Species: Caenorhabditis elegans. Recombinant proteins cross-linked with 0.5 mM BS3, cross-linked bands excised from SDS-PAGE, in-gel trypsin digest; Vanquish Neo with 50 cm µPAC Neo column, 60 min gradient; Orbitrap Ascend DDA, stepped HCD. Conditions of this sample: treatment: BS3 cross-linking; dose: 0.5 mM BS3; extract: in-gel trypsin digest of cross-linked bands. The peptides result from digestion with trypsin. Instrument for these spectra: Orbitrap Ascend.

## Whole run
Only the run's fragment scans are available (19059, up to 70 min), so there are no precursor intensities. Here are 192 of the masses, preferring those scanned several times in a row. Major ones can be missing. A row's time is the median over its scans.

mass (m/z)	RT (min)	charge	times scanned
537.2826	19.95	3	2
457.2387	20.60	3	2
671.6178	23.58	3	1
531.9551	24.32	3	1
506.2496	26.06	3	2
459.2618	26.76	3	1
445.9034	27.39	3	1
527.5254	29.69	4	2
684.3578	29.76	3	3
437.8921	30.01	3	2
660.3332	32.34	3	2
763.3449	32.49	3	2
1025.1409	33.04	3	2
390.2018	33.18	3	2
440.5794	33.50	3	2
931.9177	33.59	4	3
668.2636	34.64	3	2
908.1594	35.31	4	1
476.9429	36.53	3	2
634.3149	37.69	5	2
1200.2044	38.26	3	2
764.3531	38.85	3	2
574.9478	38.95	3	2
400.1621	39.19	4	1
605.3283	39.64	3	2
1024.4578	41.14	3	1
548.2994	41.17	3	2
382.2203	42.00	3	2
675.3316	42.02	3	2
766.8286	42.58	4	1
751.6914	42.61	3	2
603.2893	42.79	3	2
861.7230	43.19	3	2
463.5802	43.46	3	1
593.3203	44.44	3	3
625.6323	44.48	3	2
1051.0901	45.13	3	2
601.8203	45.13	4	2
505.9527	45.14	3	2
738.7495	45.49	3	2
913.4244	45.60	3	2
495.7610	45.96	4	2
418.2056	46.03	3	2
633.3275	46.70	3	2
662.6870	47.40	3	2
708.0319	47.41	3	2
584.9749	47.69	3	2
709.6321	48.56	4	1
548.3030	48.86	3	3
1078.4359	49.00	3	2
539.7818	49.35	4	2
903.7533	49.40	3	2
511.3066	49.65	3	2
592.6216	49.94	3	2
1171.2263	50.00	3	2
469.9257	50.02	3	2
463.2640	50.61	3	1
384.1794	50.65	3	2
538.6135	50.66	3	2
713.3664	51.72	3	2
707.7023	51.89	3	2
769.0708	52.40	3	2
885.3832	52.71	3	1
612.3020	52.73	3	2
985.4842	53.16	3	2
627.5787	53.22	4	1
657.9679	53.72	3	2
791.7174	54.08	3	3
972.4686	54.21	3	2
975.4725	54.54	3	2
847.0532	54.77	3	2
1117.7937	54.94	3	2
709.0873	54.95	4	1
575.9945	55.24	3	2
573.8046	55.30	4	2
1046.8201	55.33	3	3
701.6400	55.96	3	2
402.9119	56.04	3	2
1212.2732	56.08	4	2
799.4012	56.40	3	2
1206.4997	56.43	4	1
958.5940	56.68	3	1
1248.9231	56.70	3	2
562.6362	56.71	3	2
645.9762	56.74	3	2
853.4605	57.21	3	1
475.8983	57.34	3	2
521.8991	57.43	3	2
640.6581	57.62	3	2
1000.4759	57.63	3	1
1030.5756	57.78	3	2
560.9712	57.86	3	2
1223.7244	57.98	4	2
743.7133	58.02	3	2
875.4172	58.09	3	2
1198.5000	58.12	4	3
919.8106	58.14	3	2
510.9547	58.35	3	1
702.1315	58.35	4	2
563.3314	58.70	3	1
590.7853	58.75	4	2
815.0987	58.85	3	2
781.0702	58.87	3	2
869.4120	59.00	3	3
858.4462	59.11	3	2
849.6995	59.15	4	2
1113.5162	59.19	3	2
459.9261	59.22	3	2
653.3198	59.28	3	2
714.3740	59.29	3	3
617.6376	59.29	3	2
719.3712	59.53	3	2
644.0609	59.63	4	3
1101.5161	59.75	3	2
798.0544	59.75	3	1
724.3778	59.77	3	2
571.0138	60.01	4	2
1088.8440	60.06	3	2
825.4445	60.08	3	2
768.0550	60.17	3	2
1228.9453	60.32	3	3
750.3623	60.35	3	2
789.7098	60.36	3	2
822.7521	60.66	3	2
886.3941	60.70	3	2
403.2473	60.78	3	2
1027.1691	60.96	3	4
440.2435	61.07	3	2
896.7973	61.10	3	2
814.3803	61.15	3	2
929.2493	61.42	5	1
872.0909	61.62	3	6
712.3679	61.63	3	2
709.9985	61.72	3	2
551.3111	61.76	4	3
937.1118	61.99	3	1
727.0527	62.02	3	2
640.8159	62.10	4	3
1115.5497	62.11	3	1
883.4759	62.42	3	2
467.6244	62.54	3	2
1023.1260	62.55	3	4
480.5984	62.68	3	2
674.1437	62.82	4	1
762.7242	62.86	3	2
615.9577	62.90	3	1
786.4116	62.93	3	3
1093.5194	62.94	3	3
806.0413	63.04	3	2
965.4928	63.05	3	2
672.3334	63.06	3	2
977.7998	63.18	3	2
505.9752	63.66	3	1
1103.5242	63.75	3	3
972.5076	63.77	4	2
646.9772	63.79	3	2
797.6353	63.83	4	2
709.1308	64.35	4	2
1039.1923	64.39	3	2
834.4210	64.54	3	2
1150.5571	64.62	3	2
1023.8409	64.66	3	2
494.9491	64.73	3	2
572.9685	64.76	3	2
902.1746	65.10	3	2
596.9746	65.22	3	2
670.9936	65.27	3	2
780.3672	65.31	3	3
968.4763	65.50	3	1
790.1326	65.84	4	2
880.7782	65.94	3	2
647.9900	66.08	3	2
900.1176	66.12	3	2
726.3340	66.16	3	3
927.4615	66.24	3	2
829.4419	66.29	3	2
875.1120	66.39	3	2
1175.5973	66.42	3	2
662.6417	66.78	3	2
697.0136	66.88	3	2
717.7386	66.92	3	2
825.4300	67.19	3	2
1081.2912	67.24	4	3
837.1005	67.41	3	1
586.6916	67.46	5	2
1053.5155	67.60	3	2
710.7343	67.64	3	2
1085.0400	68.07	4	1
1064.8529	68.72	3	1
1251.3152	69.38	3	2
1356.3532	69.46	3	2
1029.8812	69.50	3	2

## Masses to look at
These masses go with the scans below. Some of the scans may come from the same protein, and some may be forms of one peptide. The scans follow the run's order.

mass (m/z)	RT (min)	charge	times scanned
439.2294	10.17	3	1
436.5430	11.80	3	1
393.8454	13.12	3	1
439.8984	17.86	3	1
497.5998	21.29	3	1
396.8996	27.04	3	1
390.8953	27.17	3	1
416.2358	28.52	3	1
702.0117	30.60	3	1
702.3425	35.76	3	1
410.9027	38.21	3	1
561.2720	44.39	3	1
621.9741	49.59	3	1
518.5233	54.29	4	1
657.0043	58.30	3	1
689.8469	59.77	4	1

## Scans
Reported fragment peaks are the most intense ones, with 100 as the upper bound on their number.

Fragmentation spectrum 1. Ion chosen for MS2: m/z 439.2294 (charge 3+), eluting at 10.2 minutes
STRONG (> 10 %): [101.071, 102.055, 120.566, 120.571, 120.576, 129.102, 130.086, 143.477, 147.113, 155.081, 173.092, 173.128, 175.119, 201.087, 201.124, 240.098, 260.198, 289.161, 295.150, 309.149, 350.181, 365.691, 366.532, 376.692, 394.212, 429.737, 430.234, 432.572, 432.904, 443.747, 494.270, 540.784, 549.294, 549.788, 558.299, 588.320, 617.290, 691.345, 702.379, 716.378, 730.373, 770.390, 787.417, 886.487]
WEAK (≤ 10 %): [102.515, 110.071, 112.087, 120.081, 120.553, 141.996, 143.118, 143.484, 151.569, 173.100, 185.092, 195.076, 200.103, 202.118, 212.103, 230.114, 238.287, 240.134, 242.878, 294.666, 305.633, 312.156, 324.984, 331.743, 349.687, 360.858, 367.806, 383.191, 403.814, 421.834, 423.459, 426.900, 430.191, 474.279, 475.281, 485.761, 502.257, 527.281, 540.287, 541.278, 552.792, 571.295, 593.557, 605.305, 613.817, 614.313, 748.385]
Putative IDs: {"AEQTVAQNK(cam)NR": "good"}
Source protein: Mitotic chromosome and X-chromosome-associated protein mix-1 (mix-1, Q09591)
Fragment ions:
m/z 549.788: y9-NH3++
m/z 173.092: a2
m/z 394.212: y6++
m/z 787.417: y6
m/z 549.294: y9-H2O++
m/z 588.320: y4
m/z 201.087: b2
m/z 494.270: y8++
m/z 716.378: y5
m/z 558.299: y9++
m/z 443.747: y7++
m/z 173.128: internal TV-CO
m/z 102.055: imm. E
m/z 101.071: imm. Q
m/z 886.487: y7
m/z 175.119: y1
m/z 350.181: y5-NH3++
m/z 201.124: internal TV
m/z 770.390: y6-NH3
m/z 289.161: y2
m/z 230.114: internal QT
m/z 212.103: internal QT-H2O
m/z 200.103: internal AQ
m/z 474.279: y3
m/z 614.313: y10-NH3++
m/z 202.118: internal QT-CO
m/z 112.087: imm. R-NH3
m/z 485.761: y8-NH3++
m/z 613.817: y10-H2O++
m/z 294.666: y4++
m/z 430.191: b4

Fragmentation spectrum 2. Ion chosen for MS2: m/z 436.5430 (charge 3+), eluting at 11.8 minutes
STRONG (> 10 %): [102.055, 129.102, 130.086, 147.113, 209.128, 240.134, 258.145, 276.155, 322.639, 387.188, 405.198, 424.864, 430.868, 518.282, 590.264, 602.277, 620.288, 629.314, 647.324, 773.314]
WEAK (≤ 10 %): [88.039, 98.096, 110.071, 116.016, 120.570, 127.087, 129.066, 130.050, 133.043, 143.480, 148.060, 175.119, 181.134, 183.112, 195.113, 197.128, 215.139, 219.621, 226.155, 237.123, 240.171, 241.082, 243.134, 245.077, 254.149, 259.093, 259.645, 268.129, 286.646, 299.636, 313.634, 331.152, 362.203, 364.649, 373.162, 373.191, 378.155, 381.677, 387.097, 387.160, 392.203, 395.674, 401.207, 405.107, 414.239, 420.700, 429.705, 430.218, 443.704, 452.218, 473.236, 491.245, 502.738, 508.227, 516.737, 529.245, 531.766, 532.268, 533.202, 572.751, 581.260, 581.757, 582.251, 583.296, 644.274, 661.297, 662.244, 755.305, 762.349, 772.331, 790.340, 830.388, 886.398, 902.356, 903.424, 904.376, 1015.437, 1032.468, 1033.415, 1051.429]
Putative IDs: {"KKEC(cam)DELEEK": "firm"}
Source protein: Mitotic chromosome and X-chromosome-associated protein mix-1 (mix-1, Q09591)
Fragment ions:
m/z 430.868: parent-NH3+++
m/z 129.102: b2++
m/z 518.282: y4
m/z 258.145: y2-H2O
m/z 276.155: y2
m/z 147.113: y1
m/z 387.188: y3-H2O
m/z 102.055: imm. E
m/z 590.264: y9++
m/z 130.086: y1-NH3
m/z 322.639: b5-NH3++
m/z 405.198: y3
m/z 647.324: y5
m/z 773.314: b6-NH3
m/z 629.314: y5-H2O
m/z 790.340: b6
m/z 762.349: y6
m/z 644.274: b5-NH3
m/z 516.737: b8++
m/z 331.152: b5++
m/z 243.134: internal EL
m/z 259.093: internal EE
m/z 581.757: b9++ isotope
m/z 387.160: b6-NH3++
m/z 241.082: internal EE-H2O
m/z 886.398: b7-NH3
m/z 373.162: y6-NH3++
m/z 508.227: b8-NH3++
m/z 581.260: b9++
m/z 381.677: y6++
m/z 245.077: internal DE
m/z 215.139: internal EL-CO
m/z 443.704: b7-NH3++
m/z 395.674: b6++
m/z 452.218: b7++
m/z 133.043: imm. C(cam)
m/z 259.645: y4++
m/z 405.107: internal EC(cam)D
m/z 572.751: b9-NH3++
m/z 772.331: b6-H2O
m/z 661.297: b5
m/z 903.424: b7
m/z 240.171: b2-NH3
m/z 533.202: internal KEC(cam)D
m/z 387.097: internal EC(cam)D-H2O
m/z 904.376: y7-H2O
m/z 88.039: imm. D
m/z 529.245: b4-NH3
m/z 1015.437: b8-NH3
m/z 1033.415: y8-H2O
m/z 1032.468: b8
m/z 1051.429: y8

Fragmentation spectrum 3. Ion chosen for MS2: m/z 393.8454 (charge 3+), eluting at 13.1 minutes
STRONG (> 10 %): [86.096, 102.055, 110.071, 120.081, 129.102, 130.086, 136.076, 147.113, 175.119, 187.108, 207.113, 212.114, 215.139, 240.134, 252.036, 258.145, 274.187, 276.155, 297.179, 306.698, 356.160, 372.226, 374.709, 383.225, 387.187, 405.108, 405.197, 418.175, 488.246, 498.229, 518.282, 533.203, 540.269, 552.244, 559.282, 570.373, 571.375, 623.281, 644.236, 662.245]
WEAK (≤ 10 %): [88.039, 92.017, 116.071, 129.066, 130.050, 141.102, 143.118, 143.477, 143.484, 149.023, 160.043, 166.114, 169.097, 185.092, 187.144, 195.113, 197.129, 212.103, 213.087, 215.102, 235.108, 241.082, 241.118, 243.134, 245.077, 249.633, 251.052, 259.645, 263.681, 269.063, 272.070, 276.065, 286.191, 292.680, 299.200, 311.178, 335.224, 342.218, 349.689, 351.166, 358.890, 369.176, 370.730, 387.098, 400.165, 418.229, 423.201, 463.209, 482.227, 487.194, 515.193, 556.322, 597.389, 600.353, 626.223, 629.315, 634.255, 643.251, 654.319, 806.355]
Compared with scan 2, this peptide measures about 128.09 Da lighter. Recurring here: that scan's y1, y2, y3, y4 and y4++. Shifted by that mass: that scan's b5 to 533.203 (b4 here), b6 to 662.245 (b5 here).
Putative IDs: {"KEC(cam)DELEEK": "firm"}
Source protein: Mitotic chromosome and X-chromosome-associated protein mix-1 (mix-1, Q09591)
Fragment ions:
m/z 387.187: y3-H2O
m/z 86.096: imm. L/I
m/z 533.203: b4
m/z 129.102: y1-H2O
m/z 518.282: y4
m/z 147.113: y1
m/z 662.245: b5
m/z 102.055: imm. E
m/z 258.145: b2
m/z 405.197: y3
m/z 130.086: y1-NH3
m/z 276.155: y2
m/z 240.134: b2-H2O
m/z 644.236: b5-H2O
m/z 418.175: b3
m/z 405.108: internal EC(cam)D
m/z 259.645: y4++
m/z 629.315: y5-H2O
m/z 515.193: b4-H2O
m/z 88.039: imm. D
m/z 400.165: b3-H2O
m/z 387.098: internal EC(cam)D-H2O
m/z 241.118: b2-NH3

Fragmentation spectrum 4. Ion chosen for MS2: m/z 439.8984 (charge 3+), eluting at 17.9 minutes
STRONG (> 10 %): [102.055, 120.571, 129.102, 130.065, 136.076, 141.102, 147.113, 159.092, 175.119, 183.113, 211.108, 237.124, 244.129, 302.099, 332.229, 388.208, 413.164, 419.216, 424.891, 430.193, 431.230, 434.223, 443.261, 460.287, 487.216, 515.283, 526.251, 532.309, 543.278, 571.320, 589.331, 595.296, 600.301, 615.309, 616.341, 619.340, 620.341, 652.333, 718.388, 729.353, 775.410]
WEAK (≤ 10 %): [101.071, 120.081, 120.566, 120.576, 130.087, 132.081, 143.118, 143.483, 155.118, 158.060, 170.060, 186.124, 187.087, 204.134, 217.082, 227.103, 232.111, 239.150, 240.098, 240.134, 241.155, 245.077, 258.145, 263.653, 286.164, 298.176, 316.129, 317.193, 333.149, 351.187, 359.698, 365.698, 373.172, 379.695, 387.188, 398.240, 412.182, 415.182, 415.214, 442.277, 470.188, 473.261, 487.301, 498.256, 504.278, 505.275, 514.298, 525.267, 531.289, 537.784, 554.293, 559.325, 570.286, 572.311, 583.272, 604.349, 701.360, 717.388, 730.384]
Putative IDs: {"KDEGIWEQK(cam)K": "fair"}
Source protein: Mitotic chromosome and X-chromosome-associated protein mix-1 (mix-1, Q09591), if the peptide is right
Fragment ions:
m/z 159.092: imm. W
m/z 434.223: parent-NH3+++
m/z 129.102: y1-H2O
m/z 543.278: b5
m/z 589.331: y4
m/z 775.410: y5
m/z 595.296: y9++
m/z 571.320: y4-H2O
m/z 388.208: y5++
m/z 302.099: internal DEG
m/z 147.113: y1
m/z 430.193: b4
m/z 332.229: y2
m/z 443.261: y3-NH3
m/z 102.055: imm. E
m/z 729.353: b6
m/z 460.287: y3
m/z 244.129: b2
m/z 515.283: a5
m/z 526.251: b5-NH3
m/z 413.164: b4-NH3
m/z 187.087: b3++
m/z 442.277: y3-H2O
m/z 379.695: y5-NH3++
m/z 130.087: y1-NH3
m/z 412.182: b4-H2O
m/z 101.071: imm. Q
m/z 473.261: y7++
m/z 525.267: b5-H2O
m/z 245.077: internal DE
m/z 316.129: internal WE
m/z 217.082: internal DE-CO
m/z 286.164: y4-H2O++
m/z 227.103: b2-NH3
m/z 701.360: a6
m/z 415.182: internal DEGI
m/z 537.784: y8++
m/z 373.172: b3

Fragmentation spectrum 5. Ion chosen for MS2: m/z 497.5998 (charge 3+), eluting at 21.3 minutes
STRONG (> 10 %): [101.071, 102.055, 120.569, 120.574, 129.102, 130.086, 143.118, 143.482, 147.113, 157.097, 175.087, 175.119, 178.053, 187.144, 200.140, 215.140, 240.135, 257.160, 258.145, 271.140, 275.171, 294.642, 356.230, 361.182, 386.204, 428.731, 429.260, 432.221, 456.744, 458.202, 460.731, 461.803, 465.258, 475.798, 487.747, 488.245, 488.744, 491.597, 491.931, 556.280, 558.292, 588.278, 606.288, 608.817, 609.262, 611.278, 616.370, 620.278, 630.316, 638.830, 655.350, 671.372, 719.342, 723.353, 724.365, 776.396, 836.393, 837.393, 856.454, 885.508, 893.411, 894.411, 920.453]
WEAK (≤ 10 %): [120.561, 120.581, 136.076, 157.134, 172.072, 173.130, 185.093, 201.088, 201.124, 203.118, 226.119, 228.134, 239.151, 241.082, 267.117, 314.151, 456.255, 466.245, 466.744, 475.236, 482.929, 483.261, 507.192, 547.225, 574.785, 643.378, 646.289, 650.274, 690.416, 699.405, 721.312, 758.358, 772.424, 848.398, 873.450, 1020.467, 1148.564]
Putative IDs: {"TIKKDEGIW(ox)EQK": "fair"}
Source protein: Mitotic chromosome and X-chromosome-associated protein mix-1 (mix-1, Q09591), if the peptide is right
Fragment ions:
m/z 187.144: a2
m/z 129.102: y1-H2O
m/z 638.830: y10++
m/z 147.113: y1
m/z 258.145: y2-NH3
m/z 606.288: y4
m/z 588.278: y4-H2O
m/z 275.171: y2
m/z 101.071: imm. Q
m/z 130.086: y1-NH3
m/z 257.160: y2-H2O
m/z 491.931: parent-NH3+++
m/z 294.642: y4-H2O++
m/z 630.316: y10-NH3++
m/z 491.597: parent-H2O+++
m/z 215.140: b2
m/z 776.396: y6
m/z 885.508: b8
m/z 102.055: imm. E
m/z 608.817: b10++
m/z 386.204: y3-H2O
m/z 574.785: y9++
m/z 1020.467: y8
m/z 1148.564: y9
m/z 772.424: b7

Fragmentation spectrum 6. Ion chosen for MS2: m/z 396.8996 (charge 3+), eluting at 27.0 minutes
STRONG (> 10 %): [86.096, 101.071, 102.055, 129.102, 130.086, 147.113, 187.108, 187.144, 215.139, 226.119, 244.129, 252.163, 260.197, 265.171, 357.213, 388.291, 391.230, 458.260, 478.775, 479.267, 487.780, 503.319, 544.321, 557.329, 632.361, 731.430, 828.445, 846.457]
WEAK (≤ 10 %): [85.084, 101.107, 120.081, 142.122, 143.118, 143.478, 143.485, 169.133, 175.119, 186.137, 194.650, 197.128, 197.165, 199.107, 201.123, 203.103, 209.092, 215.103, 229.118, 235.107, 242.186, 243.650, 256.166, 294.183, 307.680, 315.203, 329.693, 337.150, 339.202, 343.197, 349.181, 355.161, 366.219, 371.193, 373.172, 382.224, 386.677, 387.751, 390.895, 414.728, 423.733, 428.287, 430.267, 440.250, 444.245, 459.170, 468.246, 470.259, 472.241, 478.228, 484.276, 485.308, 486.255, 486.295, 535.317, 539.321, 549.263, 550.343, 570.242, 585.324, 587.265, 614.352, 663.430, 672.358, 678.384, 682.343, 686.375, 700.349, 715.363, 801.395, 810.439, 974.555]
Putative IDs: {"TLKDVEDKIK": "firm"}
Source protein: Mitotic chromosome and X-chromosome-associated protein mix-1 (mix-1, Q09591)
Fragment ions:
m/z 129.102: y1-H2O
m/z 187.144: a2
m/z 487.780: y8++
m/z 846.457: y7
m/z 503.319: y4
m/z 86.096: imm. L/I
m/z 147.113: y1
m/z 632.361: y5
m/z 244.129: internal KD
m/z 130.086: y1-NH3
m/z 544.321: y9++
m/z 479.267: y8-NH3++
m/z 478.775: y8-H2O++
m/z 260.197: y2
m/z 458.260: b4
m/z 252.163: y4++
m/z 828.445: y7-H2O
m/z 357.213: y6-H2O++
m/z 388.291: y3
m/z 215.139: b2
m/z 557.329: b5
m/z 731.430: y6
m/z 391.230: parent-H2O+++ isotope
m/z 187.108: internal DV-CO
m/z 102.055: imm. E
m/z 390.895: parent-H2O+++
m/z 242.186: y2-H2O
m/z 307.680: y5-H2O++
m/z 440.250: b4-H2O
m/z 614.352: y5-H2O
m/z 472.241: internal KDVE
m/z 486.255: internal EDKI
m/z 355.161: internal EDK-H2O
m/z 343.197: internal KDV
m/z 366.219: y6++
m/z 423.733: y7++
m/z 186.137: y3-NH3++
m/z 373.172: internal EDK
m/z 535.317: y9-H2O++
m/z 430.267: a4
m/z 201.123: internal VE-CO
m/z 686.375: b6
m/z 194.650: y3++
m/z 215.103: internal DV
m/z 485.308: y4-H2O
m/z 101.107: imm. K
m/z 486.295: y4-NH3
m/z 229.118: internal VE
m/z 243.650: y4-NH3++
m/z 197.128: b2-H2O
m/z 414.728: y7-H2O++
m/z 974.555: y8
m/z 459.170: internal DVED
m/z 801.395: b7
m/z 539.321: b5-H2O

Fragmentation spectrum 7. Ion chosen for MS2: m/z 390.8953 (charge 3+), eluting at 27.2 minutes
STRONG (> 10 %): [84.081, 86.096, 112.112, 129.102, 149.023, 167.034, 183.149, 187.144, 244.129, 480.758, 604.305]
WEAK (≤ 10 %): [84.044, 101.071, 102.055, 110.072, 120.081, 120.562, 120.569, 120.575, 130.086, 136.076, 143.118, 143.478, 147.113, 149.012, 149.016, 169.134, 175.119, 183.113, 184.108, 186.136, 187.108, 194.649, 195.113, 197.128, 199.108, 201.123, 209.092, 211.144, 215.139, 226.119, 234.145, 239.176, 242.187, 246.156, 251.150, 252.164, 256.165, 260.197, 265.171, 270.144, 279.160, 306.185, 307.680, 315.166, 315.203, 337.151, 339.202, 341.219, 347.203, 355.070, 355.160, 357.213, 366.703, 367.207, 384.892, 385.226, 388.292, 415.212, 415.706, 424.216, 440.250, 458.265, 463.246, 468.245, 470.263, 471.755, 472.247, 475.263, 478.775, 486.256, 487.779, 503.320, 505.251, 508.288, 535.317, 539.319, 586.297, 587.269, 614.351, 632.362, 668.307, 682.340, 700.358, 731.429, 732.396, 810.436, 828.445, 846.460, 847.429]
Compared with scan 6, the neutral mass is about 18.01 Da lighter. Recurring here: scan 6's y1, y2, y3, y3++, y4, y4++, y5 and y6. Moved by the same mass, divided by the ion's charge: that scan's b4 to 440.250, b5 to 539.319, y7 to 828.445, y8++ to 478.775, y9++ to 535.317.
Putative IDs: {"TLKD(-h2o)VEDKIK": "fair", "TLKDVE(-h2o)DKIK": "speculative"}
These differ only in where the modification sits.
Source protein: Mitotic chromosome and X-chromosome-associated protein mix-1 (mix-1, Q09591)
Fragment ions, taking the likeliest candidate:
m/z 129.102: y1-H2O
m/z 84.081: imm. K-NH3
m/z 86.096: imm. L/I
m/z 187.144: a2
m/z 440.250: b4
m/z 147.113: y1
m/z 130.086: y1-NH3
m/z 828.445: y7
m/z 84.044: imm. E-H2O
m/z 632.362: y5
m/z 102.055: imm. E
m/z 478.775: y8++
m/z 503.320: y4
m/z 357.213: y6-H2O++
m/z 614.351: y5-H2O
m/z 260.197: y2
m/z 539.319: b5
m/z 197.128: b2-H2O
m/z 486.256: internal EDKI
m/z 535.317: y9++
m/z 242.187: y2-H2O
m/z 252.164: y4++
m/z 215.139: b2
m/z 388.292: y3
m/z 339.202: internal LKD(-h2o)
m/z 810.436: y7-H2O
m/z 385.226: parent-H2O+++ isotope
m/z 307.680: y5-H2O++
m/z 384.892: parent-H2O+++
m/z 470.263: y8-NH3++
m/z 186.136: y3-NH3++
m/z 194.649: y3++
m/z 731.429: y6

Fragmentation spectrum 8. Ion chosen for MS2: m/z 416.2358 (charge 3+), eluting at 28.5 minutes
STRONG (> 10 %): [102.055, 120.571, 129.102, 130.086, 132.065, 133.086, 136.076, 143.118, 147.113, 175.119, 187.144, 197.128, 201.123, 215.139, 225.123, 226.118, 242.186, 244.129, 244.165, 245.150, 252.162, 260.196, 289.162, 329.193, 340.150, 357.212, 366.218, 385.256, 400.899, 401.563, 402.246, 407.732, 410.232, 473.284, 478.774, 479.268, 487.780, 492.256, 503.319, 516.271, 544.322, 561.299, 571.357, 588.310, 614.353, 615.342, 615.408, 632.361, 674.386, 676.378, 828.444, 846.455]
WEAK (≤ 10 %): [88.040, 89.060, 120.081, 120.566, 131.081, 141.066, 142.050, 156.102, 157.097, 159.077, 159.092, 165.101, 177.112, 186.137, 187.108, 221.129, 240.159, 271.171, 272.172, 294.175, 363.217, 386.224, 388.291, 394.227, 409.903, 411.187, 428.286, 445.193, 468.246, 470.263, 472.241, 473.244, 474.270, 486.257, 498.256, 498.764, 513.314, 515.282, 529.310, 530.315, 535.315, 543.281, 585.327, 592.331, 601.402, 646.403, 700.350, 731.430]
Relative to scan 6, the neutral mass is about 58.01 Da heavier. Recurring here: that scan's y2, y3, y4, y4++, y5, y6, y6++ and y7. Shifted by that mass: that scan's b4 to 516.271.
Putative IDs: {"TLK(cm)DVEDKIK": "fair"}
Source protein: Mitotic chromosome and X-chromosome-associated protein mix-1 (mix-1, Q09591), if the peptide is right
Fragment ions:
m/z 129.102: y1-H2O
m/z 503.319: y4
m/z 846.455: y7
m/z 147.113: y1
m/z 632.361: y5
m/z 197.128: b2-H2O
m/z 102.055: imm. E
m/z 215.139: b2
m/z 130.086: y1-NH3
m/z 187.144: a2
m/z 260.196: y2
m/z 357.212: y6-H2O++
m/z 252.162: y4++
m/z 410.232: parent-H2O+++
m/z 366.218: y6++
m/z 614.353: y5-H2O
m/z 828.444: y7-H2O
m/z 201.123: b3++
m/z 516.271: b4
m/z 242.186: y2-H2O
m/z 388.291: y3
m/z 731.430: y6
m/z 498.256: b4-H2O
m/z 472.241: internal VEDK
m/z 88.040: imm. D
m/z 486.257: internal EDKI
m/z 186.137: y3-NH3++

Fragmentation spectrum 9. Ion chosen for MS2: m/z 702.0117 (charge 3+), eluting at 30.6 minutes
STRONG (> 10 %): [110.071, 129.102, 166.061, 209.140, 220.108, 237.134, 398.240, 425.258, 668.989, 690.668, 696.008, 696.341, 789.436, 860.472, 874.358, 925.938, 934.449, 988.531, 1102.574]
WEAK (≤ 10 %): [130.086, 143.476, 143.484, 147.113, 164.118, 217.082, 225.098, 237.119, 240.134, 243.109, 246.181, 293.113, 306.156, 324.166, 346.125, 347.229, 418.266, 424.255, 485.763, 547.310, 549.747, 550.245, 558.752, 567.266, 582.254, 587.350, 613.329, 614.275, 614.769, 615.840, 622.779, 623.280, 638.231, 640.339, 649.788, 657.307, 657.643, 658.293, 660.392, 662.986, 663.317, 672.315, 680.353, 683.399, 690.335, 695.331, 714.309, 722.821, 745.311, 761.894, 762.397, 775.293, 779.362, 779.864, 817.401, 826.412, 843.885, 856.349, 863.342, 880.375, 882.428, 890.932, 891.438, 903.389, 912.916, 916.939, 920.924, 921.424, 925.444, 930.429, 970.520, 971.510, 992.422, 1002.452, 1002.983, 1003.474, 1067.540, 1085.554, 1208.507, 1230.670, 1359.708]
Putative IDs: {"VHSEEYEKNQAEIEATVK": "firm"}
Source protein: Mitotic chromosome and X-chromosome-associated protein mix-1 (mix-1, Q09591)
Fragment ions:
m/z 934.449: y16++
m/z 237.134: b2
m/z 696.341: parent-NH3+++
m/z 696.008: parent-H2O+++
m/z 668.989: y17+++
m/z 860.472: y8
m/z 925.938: y16-NH3++
m/z 789.436: y7
m/z 129.102: y1-H2O
m/z 1102.574: y10
m/z 874.358: b7
m/z 988.531: y9
m/z 110.071: imm. H
m/z 209.140: a2
m/z 147.113: y1
m/z 660.392: y6
m/z 891.438: y15++ isotope
m/z 547.310: y5
m/z 418.266: y4
m/z 890.932: y15++
m/z 925.444: y16-H2O++
m/z 745.311: b6
m/z 722.821: b12++
m/z 615.840: y11++
m/z 921.424: b16-H2O++ isotope
m/z 762.397: y13++ isotope
m/z 582.254: b5
m/z 826.412: y14++
m/z 324.166: b3
m/z 761.894: y13++
m/z 130.086: y1-NH3
m/z 246.181: y2
m/z 346.125: internal SEE
m/z 658.293: b11++
m/z 347.229: y3
m/z 1002.452: b8
m/z 1230.670: y11
m/z 856.349: b7-H2O
m/z 623.280: b10++ isotope
m/z 622.779: b10++
m/z 920.924: b16-H2O++
m/z 225.098: internal HS
m/z 243.109: internal NQ
m/z 971.510: y9-NH3
m/z 1359.708: y12
m/z 843.885: b14++
m/z 779.864: b13++ isotope
m/z 558.752: b9++
m/z 649.788: b11-NH3++
m/z 817.401: y14-H2O++
m/z 217.082: internal SE
m/z 550.245: b9-H2O++ isotope
m/z 485.763: y9-H2O++
m/z 1085.554: y10-NH3
m/z 882.428: y15-NH3++
m/z 779.362: b13++
m/z 549.747: b9-H2O++
m/z 680.353: y12++
m/z 1002.983: y17++
m/z 714.309: b12-NH3++
m/z 293.113: internal EY
m/z 306.156: b3-H2O
m/z 970.520: y9-H2O

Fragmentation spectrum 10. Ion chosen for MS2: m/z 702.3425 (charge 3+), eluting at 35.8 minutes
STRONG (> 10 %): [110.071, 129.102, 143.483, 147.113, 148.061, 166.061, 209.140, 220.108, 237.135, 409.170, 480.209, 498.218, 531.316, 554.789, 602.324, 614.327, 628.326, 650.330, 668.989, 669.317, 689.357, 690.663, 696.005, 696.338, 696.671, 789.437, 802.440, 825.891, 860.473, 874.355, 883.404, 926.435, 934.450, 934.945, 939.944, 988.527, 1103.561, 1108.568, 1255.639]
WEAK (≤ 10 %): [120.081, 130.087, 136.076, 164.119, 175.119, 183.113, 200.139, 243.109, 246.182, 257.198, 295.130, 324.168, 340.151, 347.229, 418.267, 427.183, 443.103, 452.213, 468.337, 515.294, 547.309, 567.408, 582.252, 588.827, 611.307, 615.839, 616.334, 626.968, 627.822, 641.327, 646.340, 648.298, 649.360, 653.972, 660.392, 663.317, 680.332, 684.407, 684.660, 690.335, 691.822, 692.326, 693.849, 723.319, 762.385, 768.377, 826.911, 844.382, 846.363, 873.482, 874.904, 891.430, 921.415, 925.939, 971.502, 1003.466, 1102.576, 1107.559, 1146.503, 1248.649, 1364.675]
Compared with scan 9, this peptide measures about 0.99 Da heavier. Shared peaks include that scan's y2, y3, y4, y5, y6, y7, y8 and y9. Moved by the same mass, divided by the ion's charge: scan 9's b12++ to 723.319, b14++ to 844.382, y10 to 1103.561, y11++ to 616.334, y13++ to 762.385.
Putative IDs: {"VHSEEYEKN(deam)QAEIEATVK": "good", "VHSEEYEKNQ(deam)AEIEATVK": "speculative"}
These differ only in where the modification sits.
Source protein: Mitotic chromosome and X-chromosome-associated protein mix-1 (mix-1, Q09591)
Fragment ions, taking the likeliest candidate:
m/z 696.671: parent-NH3+++
m/z 934.945: y16++
m/z 237.135: b2
m/z 696.338: parent-H2O+++
m/z 669.317: y17+++
m/z 860.473: y8
m/z 129.102: y1-H2O
m/z 147.113: y1
m/z 926.435: y16-NH3++
m/z 789.437: y7
m/z 874.355: b7
m/z 110.071: imm. H
m/z 1103.561: y10
m/z 988.527: y9
m/z 209.140: a2
m/z 891.430: y15++
m/z 826.911: y14++
m/z 418.267: y4
m/z 324.168: b3
m/z 925.939: y16-H2O++
m/z 762.385: y13++
m/z 660.392: y6
m/z 246.182: y2
m/z 547.309: y5
m/z 130.087: y1-NH3
m/z 723.319: b12++
m/z 616.334: y11++
m/z 844.382: b14++
m/z 582.252: b5
m/z 921.415: b16-H2O++
m/z 1003.466: y17++
m/z 136.076: imm. Y
m/z 347.229: y3
m/z 971.502: y9-NH3
m/z 846.363: a7

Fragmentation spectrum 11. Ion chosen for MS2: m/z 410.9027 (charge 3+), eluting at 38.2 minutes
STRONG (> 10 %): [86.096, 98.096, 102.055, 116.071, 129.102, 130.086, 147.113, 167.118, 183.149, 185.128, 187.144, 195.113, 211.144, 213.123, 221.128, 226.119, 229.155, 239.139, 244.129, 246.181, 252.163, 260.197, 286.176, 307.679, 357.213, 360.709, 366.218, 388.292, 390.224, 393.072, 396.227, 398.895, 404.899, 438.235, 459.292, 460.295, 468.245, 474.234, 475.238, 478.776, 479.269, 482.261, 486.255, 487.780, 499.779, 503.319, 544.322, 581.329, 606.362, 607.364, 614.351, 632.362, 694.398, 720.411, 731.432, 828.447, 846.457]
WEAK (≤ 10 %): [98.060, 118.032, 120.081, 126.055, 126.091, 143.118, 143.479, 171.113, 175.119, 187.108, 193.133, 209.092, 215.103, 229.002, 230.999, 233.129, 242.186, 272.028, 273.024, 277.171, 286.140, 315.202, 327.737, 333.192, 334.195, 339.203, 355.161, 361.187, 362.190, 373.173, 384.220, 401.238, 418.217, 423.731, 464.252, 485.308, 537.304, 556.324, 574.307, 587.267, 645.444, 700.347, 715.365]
Against scan 6, the neutral mass is about 42.01 Da heavier. The peaks in common include that scan's y4++, y5, y6, y6++, y7, y7++, y8++ and y9++.
Putative IDs: {"(ac)-TLKDVEDKIK": "good"}
Source protein: Mitotic chromosome and X-chromosome-associated protein mix-1 (mix-1, Q09591)
Fragment ions:
m/z 129.102: y1-H2O
m/z 404.899: parent-H2O+++
m/z 147.113: y1
m/z 487.780: y8++
m/z 503.319: y4
m/z 632.362: y5
m/z 482.261: b4-H2O
m/z 130.086: y1-NH3
m/z 86.096: imm. L/I
m/z 846.457: y7
m/z 102.055: imm. E
m/z 366.218: y6++
m/z 260.197: y2
m/z 252.163: y4++
m/z 614.351: y5-H2O
m/z 244.129: internal KD
m/z 239.139: b2-H2O
m/z 116.071: a1
m/z 357.213: y6-H2O++
m/z 581.329: b5-H2O
m/z 828.447: y7-H2O
m/z 388.292: y3
m/z 479.269: y8-NH3++
m/z 229.155: a2
m/z 478.776: y8-H2O++
m/z 486.255: b8++
m/z 544.322: y9++
m/z 731.432: y6
m/z 307.679: y5-H2O++
m/z 187.108: internal DV-CO
m/z 373.173: internal EDK
m/z 242.186: y2-H2O
m/z 423.731: y7++
m/z 355.161: internal EDK-H2O
m/z 485.308: y4-H2O
m/z 215.103: internal DV

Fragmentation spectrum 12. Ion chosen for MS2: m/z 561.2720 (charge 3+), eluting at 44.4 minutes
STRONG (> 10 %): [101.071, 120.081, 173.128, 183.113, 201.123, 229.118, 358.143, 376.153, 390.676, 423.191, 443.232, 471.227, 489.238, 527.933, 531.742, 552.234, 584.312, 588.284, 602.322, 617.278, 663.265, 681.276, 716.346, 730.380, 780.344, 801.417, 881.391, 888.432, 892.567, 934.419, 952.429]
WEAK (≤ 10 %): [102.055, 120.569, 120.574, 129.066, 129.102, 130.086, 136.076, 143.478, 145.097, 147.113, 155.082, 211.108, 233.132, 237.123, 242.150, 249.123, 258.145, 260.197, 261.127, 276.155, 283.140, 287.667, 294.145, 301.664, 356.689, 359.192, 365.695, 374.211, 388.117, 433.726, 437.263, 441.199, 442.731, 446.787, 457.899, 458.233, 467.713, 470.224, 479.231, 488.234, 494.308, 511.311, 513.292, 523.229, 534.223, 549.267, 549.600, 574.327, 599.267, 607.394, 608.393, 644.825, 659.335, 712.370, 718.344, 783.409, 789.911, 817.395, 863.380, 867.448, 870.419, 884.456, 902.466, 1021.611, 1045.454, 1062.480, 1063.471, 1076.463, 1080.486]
Putative IDs: {"EVM(ox)LLQATVEEM(ox)EK": "firm"}
Source protein: Mitotic chromosome and X-chromosome-associated protein mix-1 (mix-1, Q09591)
Fragment ions:
m/z 681.276: y5
m/z 780.344: y6
m/z 358.143: b3-H2O
m/z 881.391: y7
m/z 471.227: b4-H2O
m/z 952.429: y8
m/z 201.123: a2
m/z 584.312: b5-H2O
m/z 552.234: y4
m/z 602.322: b5
m/z 489.238: b4
m/z 617.278: y5-CH4SO
m/z 716.346: y6-CH4SO
m/z 663.265: y5-H2O
m/z 376.153: b3
m/z 101.071: imm. Q
m/z 229.118: b2
m/z 801.417: b7
m/z 730.380: b6
m/z 934.419: y8-H2O
m/z 531.742: y9-H2O++
m/z 423.191: y3
m/z 390.676: y6++
m/z 588.284: y10-H2O++
m/z 888.432: y8-CH4SO
m/z 817.395: y7-CH4SO
m/z 884.456: b8-H2O
m/z 783.409: b7-H2O
m/z 374.211: internal M(ox)LL
m/z 147.113: y1
m/z 644.825: y11-H2O++
m/z 488.234: y4-CH4SO
m/z 233.132: internal M(ox)L-CO
m/z 261.127: internal M(ox)L
m/z 129.102: y1-H2O
m/z 718.344: y12-H2O++
m/z 102.055: a1
m/z 534.223: y4-H2O
m/z 574.327: a5
m/z 242.150: internal LQ
m/z 276.155: y2
m/z 902.466: b8
m/z 863.380: y7-H2O
m/z 712.370: b6-H2O
m/z 211.108: b2-H2O
m/z 258.145: y2-H2O
m/z 441.199: y7++
m/z 130.086: y1-NH3
m/z 359.192: y3-CH4SO
m/z 1062.480: y9-H2O
m/z 1080.486: y9
m/z 467.713: y8-H2O++

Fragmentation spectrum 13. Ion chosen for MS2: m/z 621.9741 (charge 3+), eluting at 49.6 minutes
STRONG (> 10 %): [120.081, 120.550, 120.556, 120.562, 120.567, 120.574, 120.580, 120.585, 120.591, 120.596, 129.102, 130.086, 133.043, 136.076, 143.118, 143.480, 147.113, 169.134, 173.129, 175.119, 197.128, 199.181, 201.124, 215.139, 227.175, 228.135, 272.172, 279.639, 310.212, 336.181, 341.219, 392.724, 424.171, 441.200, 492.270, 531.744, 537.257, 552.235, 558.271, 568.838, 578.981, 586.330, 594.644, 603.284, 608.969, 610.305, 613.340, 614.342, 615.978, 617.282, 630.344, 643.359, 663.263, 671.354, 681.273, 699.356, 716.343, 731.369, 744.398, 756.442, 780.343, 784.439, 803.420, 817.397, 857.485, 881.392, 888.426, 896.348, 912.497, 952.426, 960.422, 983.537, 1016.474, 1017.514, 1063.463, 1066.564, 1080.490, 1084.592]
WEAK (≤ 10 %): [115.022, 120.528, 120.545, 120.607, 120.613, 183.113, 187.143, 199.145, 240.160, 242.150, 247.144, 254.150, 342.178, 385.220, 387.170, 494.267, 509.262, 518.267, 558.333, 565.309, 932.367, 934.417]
Putative IDs: {"(ac)-REVMLLQATVEEM(ox)EK": "speculative"}
Source protein: Mitotic chromosome and X-chromosome-associated protein mix-1 (mix-1, Q09591), if the peptide is right
Fragment ions:
m/z 671.354: b5
m/z 784.439: b6
m/z 952.426: y8
m/z 681.273: y5
m/z 558.271: b4
m/z 615.978: parent-H2O+++
m/z 129.102: y1-H2O
m/z 780.343: y6
m/z 881.392: y7
m/z 147.113: y1
m/z 912.497: b7
m/z 392.724: b6++
m/z 279.639: b4++
m/z 1080.490: y9
m/z 1063.463: y9-NH3
m/z 336.181: b5++
m/z 531.744: y9-H2O++
m/z 643.359: a5
m/z 552.235: y4
m/z 1066.564: b9-H2O
m/z 1084.592: b9
m/z 888.426: y8-CH4SO
m/z 663.263: y5-H2O
m/z 716.343: y6-CH4SO
m/z 492.270: b8++
m/z 617.282: y5-CH4SO
m/z 817.397: y7-CH4SO
m/z 441.200: y7++
m/z 756.442: a6
m/z 130.086: y1-NH3
m/z 983.537: b8
m/z 934.417: y8-H2O

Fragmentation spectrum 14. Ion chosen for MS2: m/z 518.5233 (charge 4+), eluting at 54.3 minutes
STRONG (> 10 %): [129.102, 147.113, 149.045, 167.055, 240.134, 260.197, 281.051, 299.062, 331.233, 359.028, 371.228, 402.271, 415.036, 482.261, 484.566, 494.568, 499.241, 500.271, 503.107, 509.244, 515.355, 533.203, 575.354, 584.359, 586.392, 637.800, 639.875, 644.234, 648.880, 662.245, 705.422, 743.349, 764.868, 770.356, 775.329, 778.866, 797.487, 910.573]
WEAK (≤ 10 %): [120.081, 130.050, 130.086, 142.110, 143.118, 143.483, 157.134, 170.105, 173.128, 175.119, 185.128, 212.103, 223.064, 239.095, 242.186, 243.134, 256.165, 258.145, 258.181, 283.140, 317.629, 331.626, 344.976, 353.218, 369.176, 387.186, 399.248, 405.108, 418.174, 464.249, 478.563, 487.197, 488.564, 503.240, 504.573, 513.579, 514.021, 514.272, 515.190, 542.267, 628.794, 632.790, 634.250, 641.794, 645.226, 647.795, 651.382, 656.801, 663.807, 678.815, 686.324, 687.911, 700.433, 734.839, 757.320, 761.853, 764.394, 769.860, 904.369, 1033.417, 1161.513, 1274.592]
Relative to scan 3, this peptide measures about 891.55 Da heavier. The peaks in common include that scan's b2, b3, b4, b5 and y1. Moved by the same mass, divided by the ion's charge: that scan's y4++ to 705.422 (y13++ here).
Putative IDs: {"KEC(cam)DELEEKLPNAIAALK": "firm"}
Source protein: Mitotic chromosome and X-chromosome-associated protein mix-1 (mix-1, Q09591)
Fragment ions:
m/z 402.271: y4
m/z 662.245: b5
m/z 797.487: y8
m/z 648.880: y12++
m/z 639.875: y12-H2O++
m/z 778.866: b13++
m/z 129.102: y1-H2O
m/z 775.329: b6
m/z 743.349: b12++
m/z 533.203: b4
m/z 584.359: y11++
m/z 637.800: b10++
m/z 515.355: y5
m/z 147.113: y1
m/z 770.356: b13-NH3++
m/z 260.197: y2
m/z 586.392: y6
m/z 331.233: y3
m/z 240.134: b2-H2O
m/z 705.422: y13++
m/z 910.573: y9
m/z 644.234: b5-H2O
m/z 500.271: internal LEEK
m/z 575.354: y11-H2O++
m/z 371.228: internal EKL
m/z 1033.417: b8
m/z 628.794: b10-H2O++
m/z 258.181: y5++
m/z 130.086: y1-NH3
m/z 331.626: b5++
m/z 769.860: b13-H2O++
m/z 734.839: b12-NH3++
m/z 904.369: b7
m/z 258.145: b2
m/z 212.103: internal PN
m/z 405.108: internal EC(cam)D
m/z 399.248: y8++
m/z 686.324: b11++
m/z 700.433: y7
m/z 157.134: internal AI-CO
m/z 185.128: internal AI
m/z 283.140: internal PNA
m/z 515.190: b4-H2O
m/z 256.165: internal AIA
m/z 514.272: parent-NH3++++
m/z 514.021: parent-H2O++++
m/z 757.320: b6-H2O
m/z 369.176: internal EEK-H2O
m/z 353.218: internal EKL-H2O
m/z 418.174: b3
m/z 387.186: internal EEK
m/z 1274.592: b10
m/z 1161.513: b9
m/z 243.134: internal EL
m/z 242.186: y2-H2O
m/z 634.250: a5

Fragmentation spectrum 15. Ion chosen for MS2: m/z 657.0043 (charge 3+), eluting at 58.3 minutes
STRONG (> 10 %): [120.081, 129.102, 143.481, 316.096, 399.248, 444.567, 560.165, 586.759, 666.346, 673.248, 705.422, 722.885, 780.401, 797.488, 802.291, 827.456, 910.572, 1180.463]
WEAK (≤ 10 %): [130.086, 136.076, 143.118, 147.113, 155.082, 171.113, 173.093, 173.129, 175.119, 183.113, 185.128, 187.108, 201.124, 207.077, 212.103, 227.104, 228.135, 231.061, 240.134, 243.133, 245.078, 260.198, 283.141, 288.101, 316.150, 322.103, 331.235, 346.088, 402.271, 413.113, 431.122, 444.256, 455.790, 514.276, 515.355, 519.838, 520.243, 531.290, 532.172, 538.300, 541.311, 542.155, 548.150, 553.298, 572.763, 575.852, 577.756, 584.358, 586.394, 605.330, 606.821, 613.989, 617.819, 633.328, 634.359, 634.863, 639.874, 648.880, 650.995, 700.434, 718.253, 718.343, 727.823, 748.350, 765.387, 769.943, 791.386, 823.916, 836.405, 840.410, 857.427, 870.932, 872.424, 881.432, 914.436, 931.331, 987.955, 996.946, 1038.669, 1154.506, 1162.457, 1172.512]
Compared with scan 14, the neutral mass is about 102.07 Da lighter. Recurring here: that scan's y6, y7, y8, y8++, y9, y11++, y12++ and y13++. Shifted by that mass: that scan's b3 to 316.096 (b2 here), b4 to 431.122 (b3 here), b5 to 560.165 (b4 here), b6 to 673.248 (b5 here), b7 to 802.291 (b6 here).
Putative IDs: {"(+26)-EC(cam)DELEEKLPNAIAALK": "good"}
Source protein: Mitotic chromosome and X-chromosome-associated protein mix-1 (mix-1, Q09591)
Fragment ions:
m/z 797.488: y8
m/z 827.456: y15++
m/z 129.102: y1-H2O
m/z 399.248: y8++
m/z 560.165: b4
m/z 910.572: y9
m/z 316.096: b2
m/z 705.422: y13++
m/z 673.248: b5
m/z 802.291: b6
m/z 586.759: b9++
m/z 288.101: a2
m/z 431.122: b3
m/z 147.113: y1
m/z 542.155: b4-H2O
m/z 700.434: y7
m/z 584.358: y11++
m/z 931.331: b7
m/z 1172.512: b9
m/z 769.943: y14++
m/z 586.394: y6
m/z 639.874: y12-H2O++
m/z 260.198: y2
m/z 402.271: y4
m/z 648.880: y12++
m/z 455.790: y9++
m/z 519.838: y10++
m/z 538.300: internal PNAIAA
m/z 650.995: parent-H2O+++
m/z 331.235: y3
m/z 130.086: y1-NH3
m/z 577.756: b9-H2O++
m/z 413.113: b3-H2O
m/z 1154.506: b9-H2O
m/z 212.103: internal PN
m/z 245.078: internal DE
m/z 1038.669: y10
m/z 532.172: a4
m/z 283.141: internal PNA
m/z 515.355: y5
m/z 243.133: internal EL
m/z 185.128: internal AI
m/z 727.823: b12++

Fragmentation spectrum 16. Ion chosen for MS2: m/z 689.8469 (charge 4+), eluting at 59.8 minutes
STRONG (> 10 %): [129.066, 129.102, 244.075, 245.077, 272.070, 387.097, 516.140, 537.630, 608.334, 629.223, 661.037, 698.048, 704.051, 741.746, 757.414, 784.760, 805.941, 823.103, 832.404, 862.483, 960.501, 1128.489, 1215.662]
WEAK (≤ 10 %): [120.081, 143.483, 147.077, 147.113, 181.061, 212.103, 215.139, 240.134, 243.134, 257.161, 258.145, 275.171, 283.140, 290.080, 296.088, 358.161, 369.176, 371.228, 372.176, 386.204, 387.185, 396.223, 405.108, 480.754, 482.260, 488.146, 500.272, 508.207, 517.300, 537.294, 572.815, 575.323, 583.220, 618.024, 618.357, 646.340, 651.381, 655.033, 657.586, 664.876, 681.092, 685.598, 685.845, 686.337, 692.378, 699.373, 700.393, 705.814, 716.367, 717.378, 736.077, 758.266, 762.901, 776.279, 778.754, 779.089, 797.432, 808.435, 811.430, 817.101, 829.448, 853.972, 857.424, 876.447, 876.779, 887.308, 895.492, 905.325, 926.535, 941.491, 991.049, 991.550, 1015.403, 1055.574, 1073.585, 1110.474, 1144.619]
Putative IDs: {"EC(cam)DELEEKLPNAIAALKDAELEQK": "firm"}
Source protein: Mitotic chromosome and X-chromosome-associated protein mix-1 (mix-1, Q09591)
Fragment ions:
m/z 805.941: y15++
m/z 823.103: y22+++
m/z 741.746: y20+++
m/z 537.630: y15+++
m/z 245.077: internal DE
m/z 129.102: y1-H2O
m/z 516.140: b4-H2O
m/z 387.097: b3-H2O
m/z 704.051: y19+++
m/z 1128.489: b9-H2O
m/z 608.334: y11++
m/z 832.404: y7
m/z 862.483: y16++
m/z 272.070: b2-H2O
m/z 661.037: y18+++
m/z 757.414: y14++
m/z 629.223: b5-H2O
m/z 960.501: y8
m/z 784.760: y21+++
m/z 1215.662: y11
m/z 275.171: y2
m/z 700.393: y13++
m/z 618.357: y17+++ isotope
m/z 664.876: y12++
m/z 258.145: y2-NH3
m/z 797.432: y15-NH3++
m/z 887.308: b7-H2O
m/z 1073.585: y9
m/z 283.140: internal PNA
m/z 758.266: b6-H2O
m/z 572.815: y10++
m/z 618.024: y17+++
m/z 876.779: y23+++ isotope
m/z 212.103: internal PN
m/z 717.378: y6
m/z 685.598: parent-NH3++++
m/z 1144.619: y10
m/z 991.550: y18++ isotope
m/z 243.134: internal EL
m/z 500.272: y4-NH3
m/z 290.080: b2
m/z 147.113: y1
m/z 517.300: y4
m/z 358.161: internal DEL
m/z 1015.403: b8-H2O
m/z 685.845: parent-NH3++++ isotope
m/z 705.814: b12-H2O++
m/z 480.754: y8++
m/z 926.535: y17++
m/z 257.161: y2-H2O
m/z 396.223: internal LPNA
m/z 371.228: internal EKL
m/z 508.207: b8-H2O++
m/z 372.176: internal ELE
m/z 387.185: y3-NH3
m/z 405.108: b3
m/z 991.049: y18++
m/z 1055.574: y19++
m/z 876.447: y23+++
m/z 657.586: y23++++
m/z 537.294: y9++
m/z 386.204: y3-H2O
m/z 776.279: b6
m/z 646.340: y5
m/z 215.139: internal EL-CO
m/z 853.972: y16-NH3++
m/z 699.373: y6-H2O
m/z 575.323: y16+++
m/z 905.325: b7

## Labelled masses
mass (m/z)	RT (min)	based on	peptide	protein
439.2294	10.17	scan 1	AEQTVAQNK(cam)NR	mix-1
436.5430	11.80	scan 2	KKEC(cam)DELEEK	mix-1
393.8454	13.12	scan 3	KEC(cam)DELEEK	mix-1
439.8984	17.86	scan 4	KDEGIWEQK(cam)K (uncertain)	mix-1, if the peptide is right
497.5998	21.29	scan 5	TIKKDEGIW(ox)EQK (uncertain)	mix-1, if the peptide is right
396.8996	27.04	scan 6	TLKDVEDKIK	mix-1
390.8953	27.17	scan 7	TLKD(-h2o)VEDKIK (site uncertain)	mix-1
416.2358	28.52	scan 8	TLK(cm)DVEDKIK (uncertain)	mix-1, if the peptide is right
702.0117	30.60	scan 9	VHSEEYEKNQAEIEATVK	mix-1
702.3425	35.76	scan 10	VHSEEYEKN(deam)QAEIEATVK (site uncertain)	mix-1
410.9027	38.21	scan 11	(ac)-TLKDVEDKIK	mix-1
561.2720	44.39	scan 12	EVM(ox)LLQATVEEM(ox)EK	mix-1
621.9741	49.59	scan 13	(ac)-REVMLLQATVEEM(ox)EK (only a guess)	mix-1, if the peptide is right
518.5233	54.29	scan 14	KEC(cam)DELEEKLPNAIAALK	mix-1
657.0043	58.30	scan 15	(+26)-EC(cam)DELEEKLPNAIAALK	mix-1
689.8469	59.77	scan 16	EC(cam)DELEEKLPNAIAALKDAELEQK	mix-1

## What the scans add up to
- Scans 1, 2, 3, 6, 7, 9, 10, 11, 12, 14, 15 and 16: 9 peptides of Mitotic chromosome and X-chromosome-associated protein mix-1 (mix-1, Q09591). These scans cover residues 762-789, 816-826, 833-846 and 859-884 of its 1244 residues. Scans 4, 5, 8 and 13 may belong here too.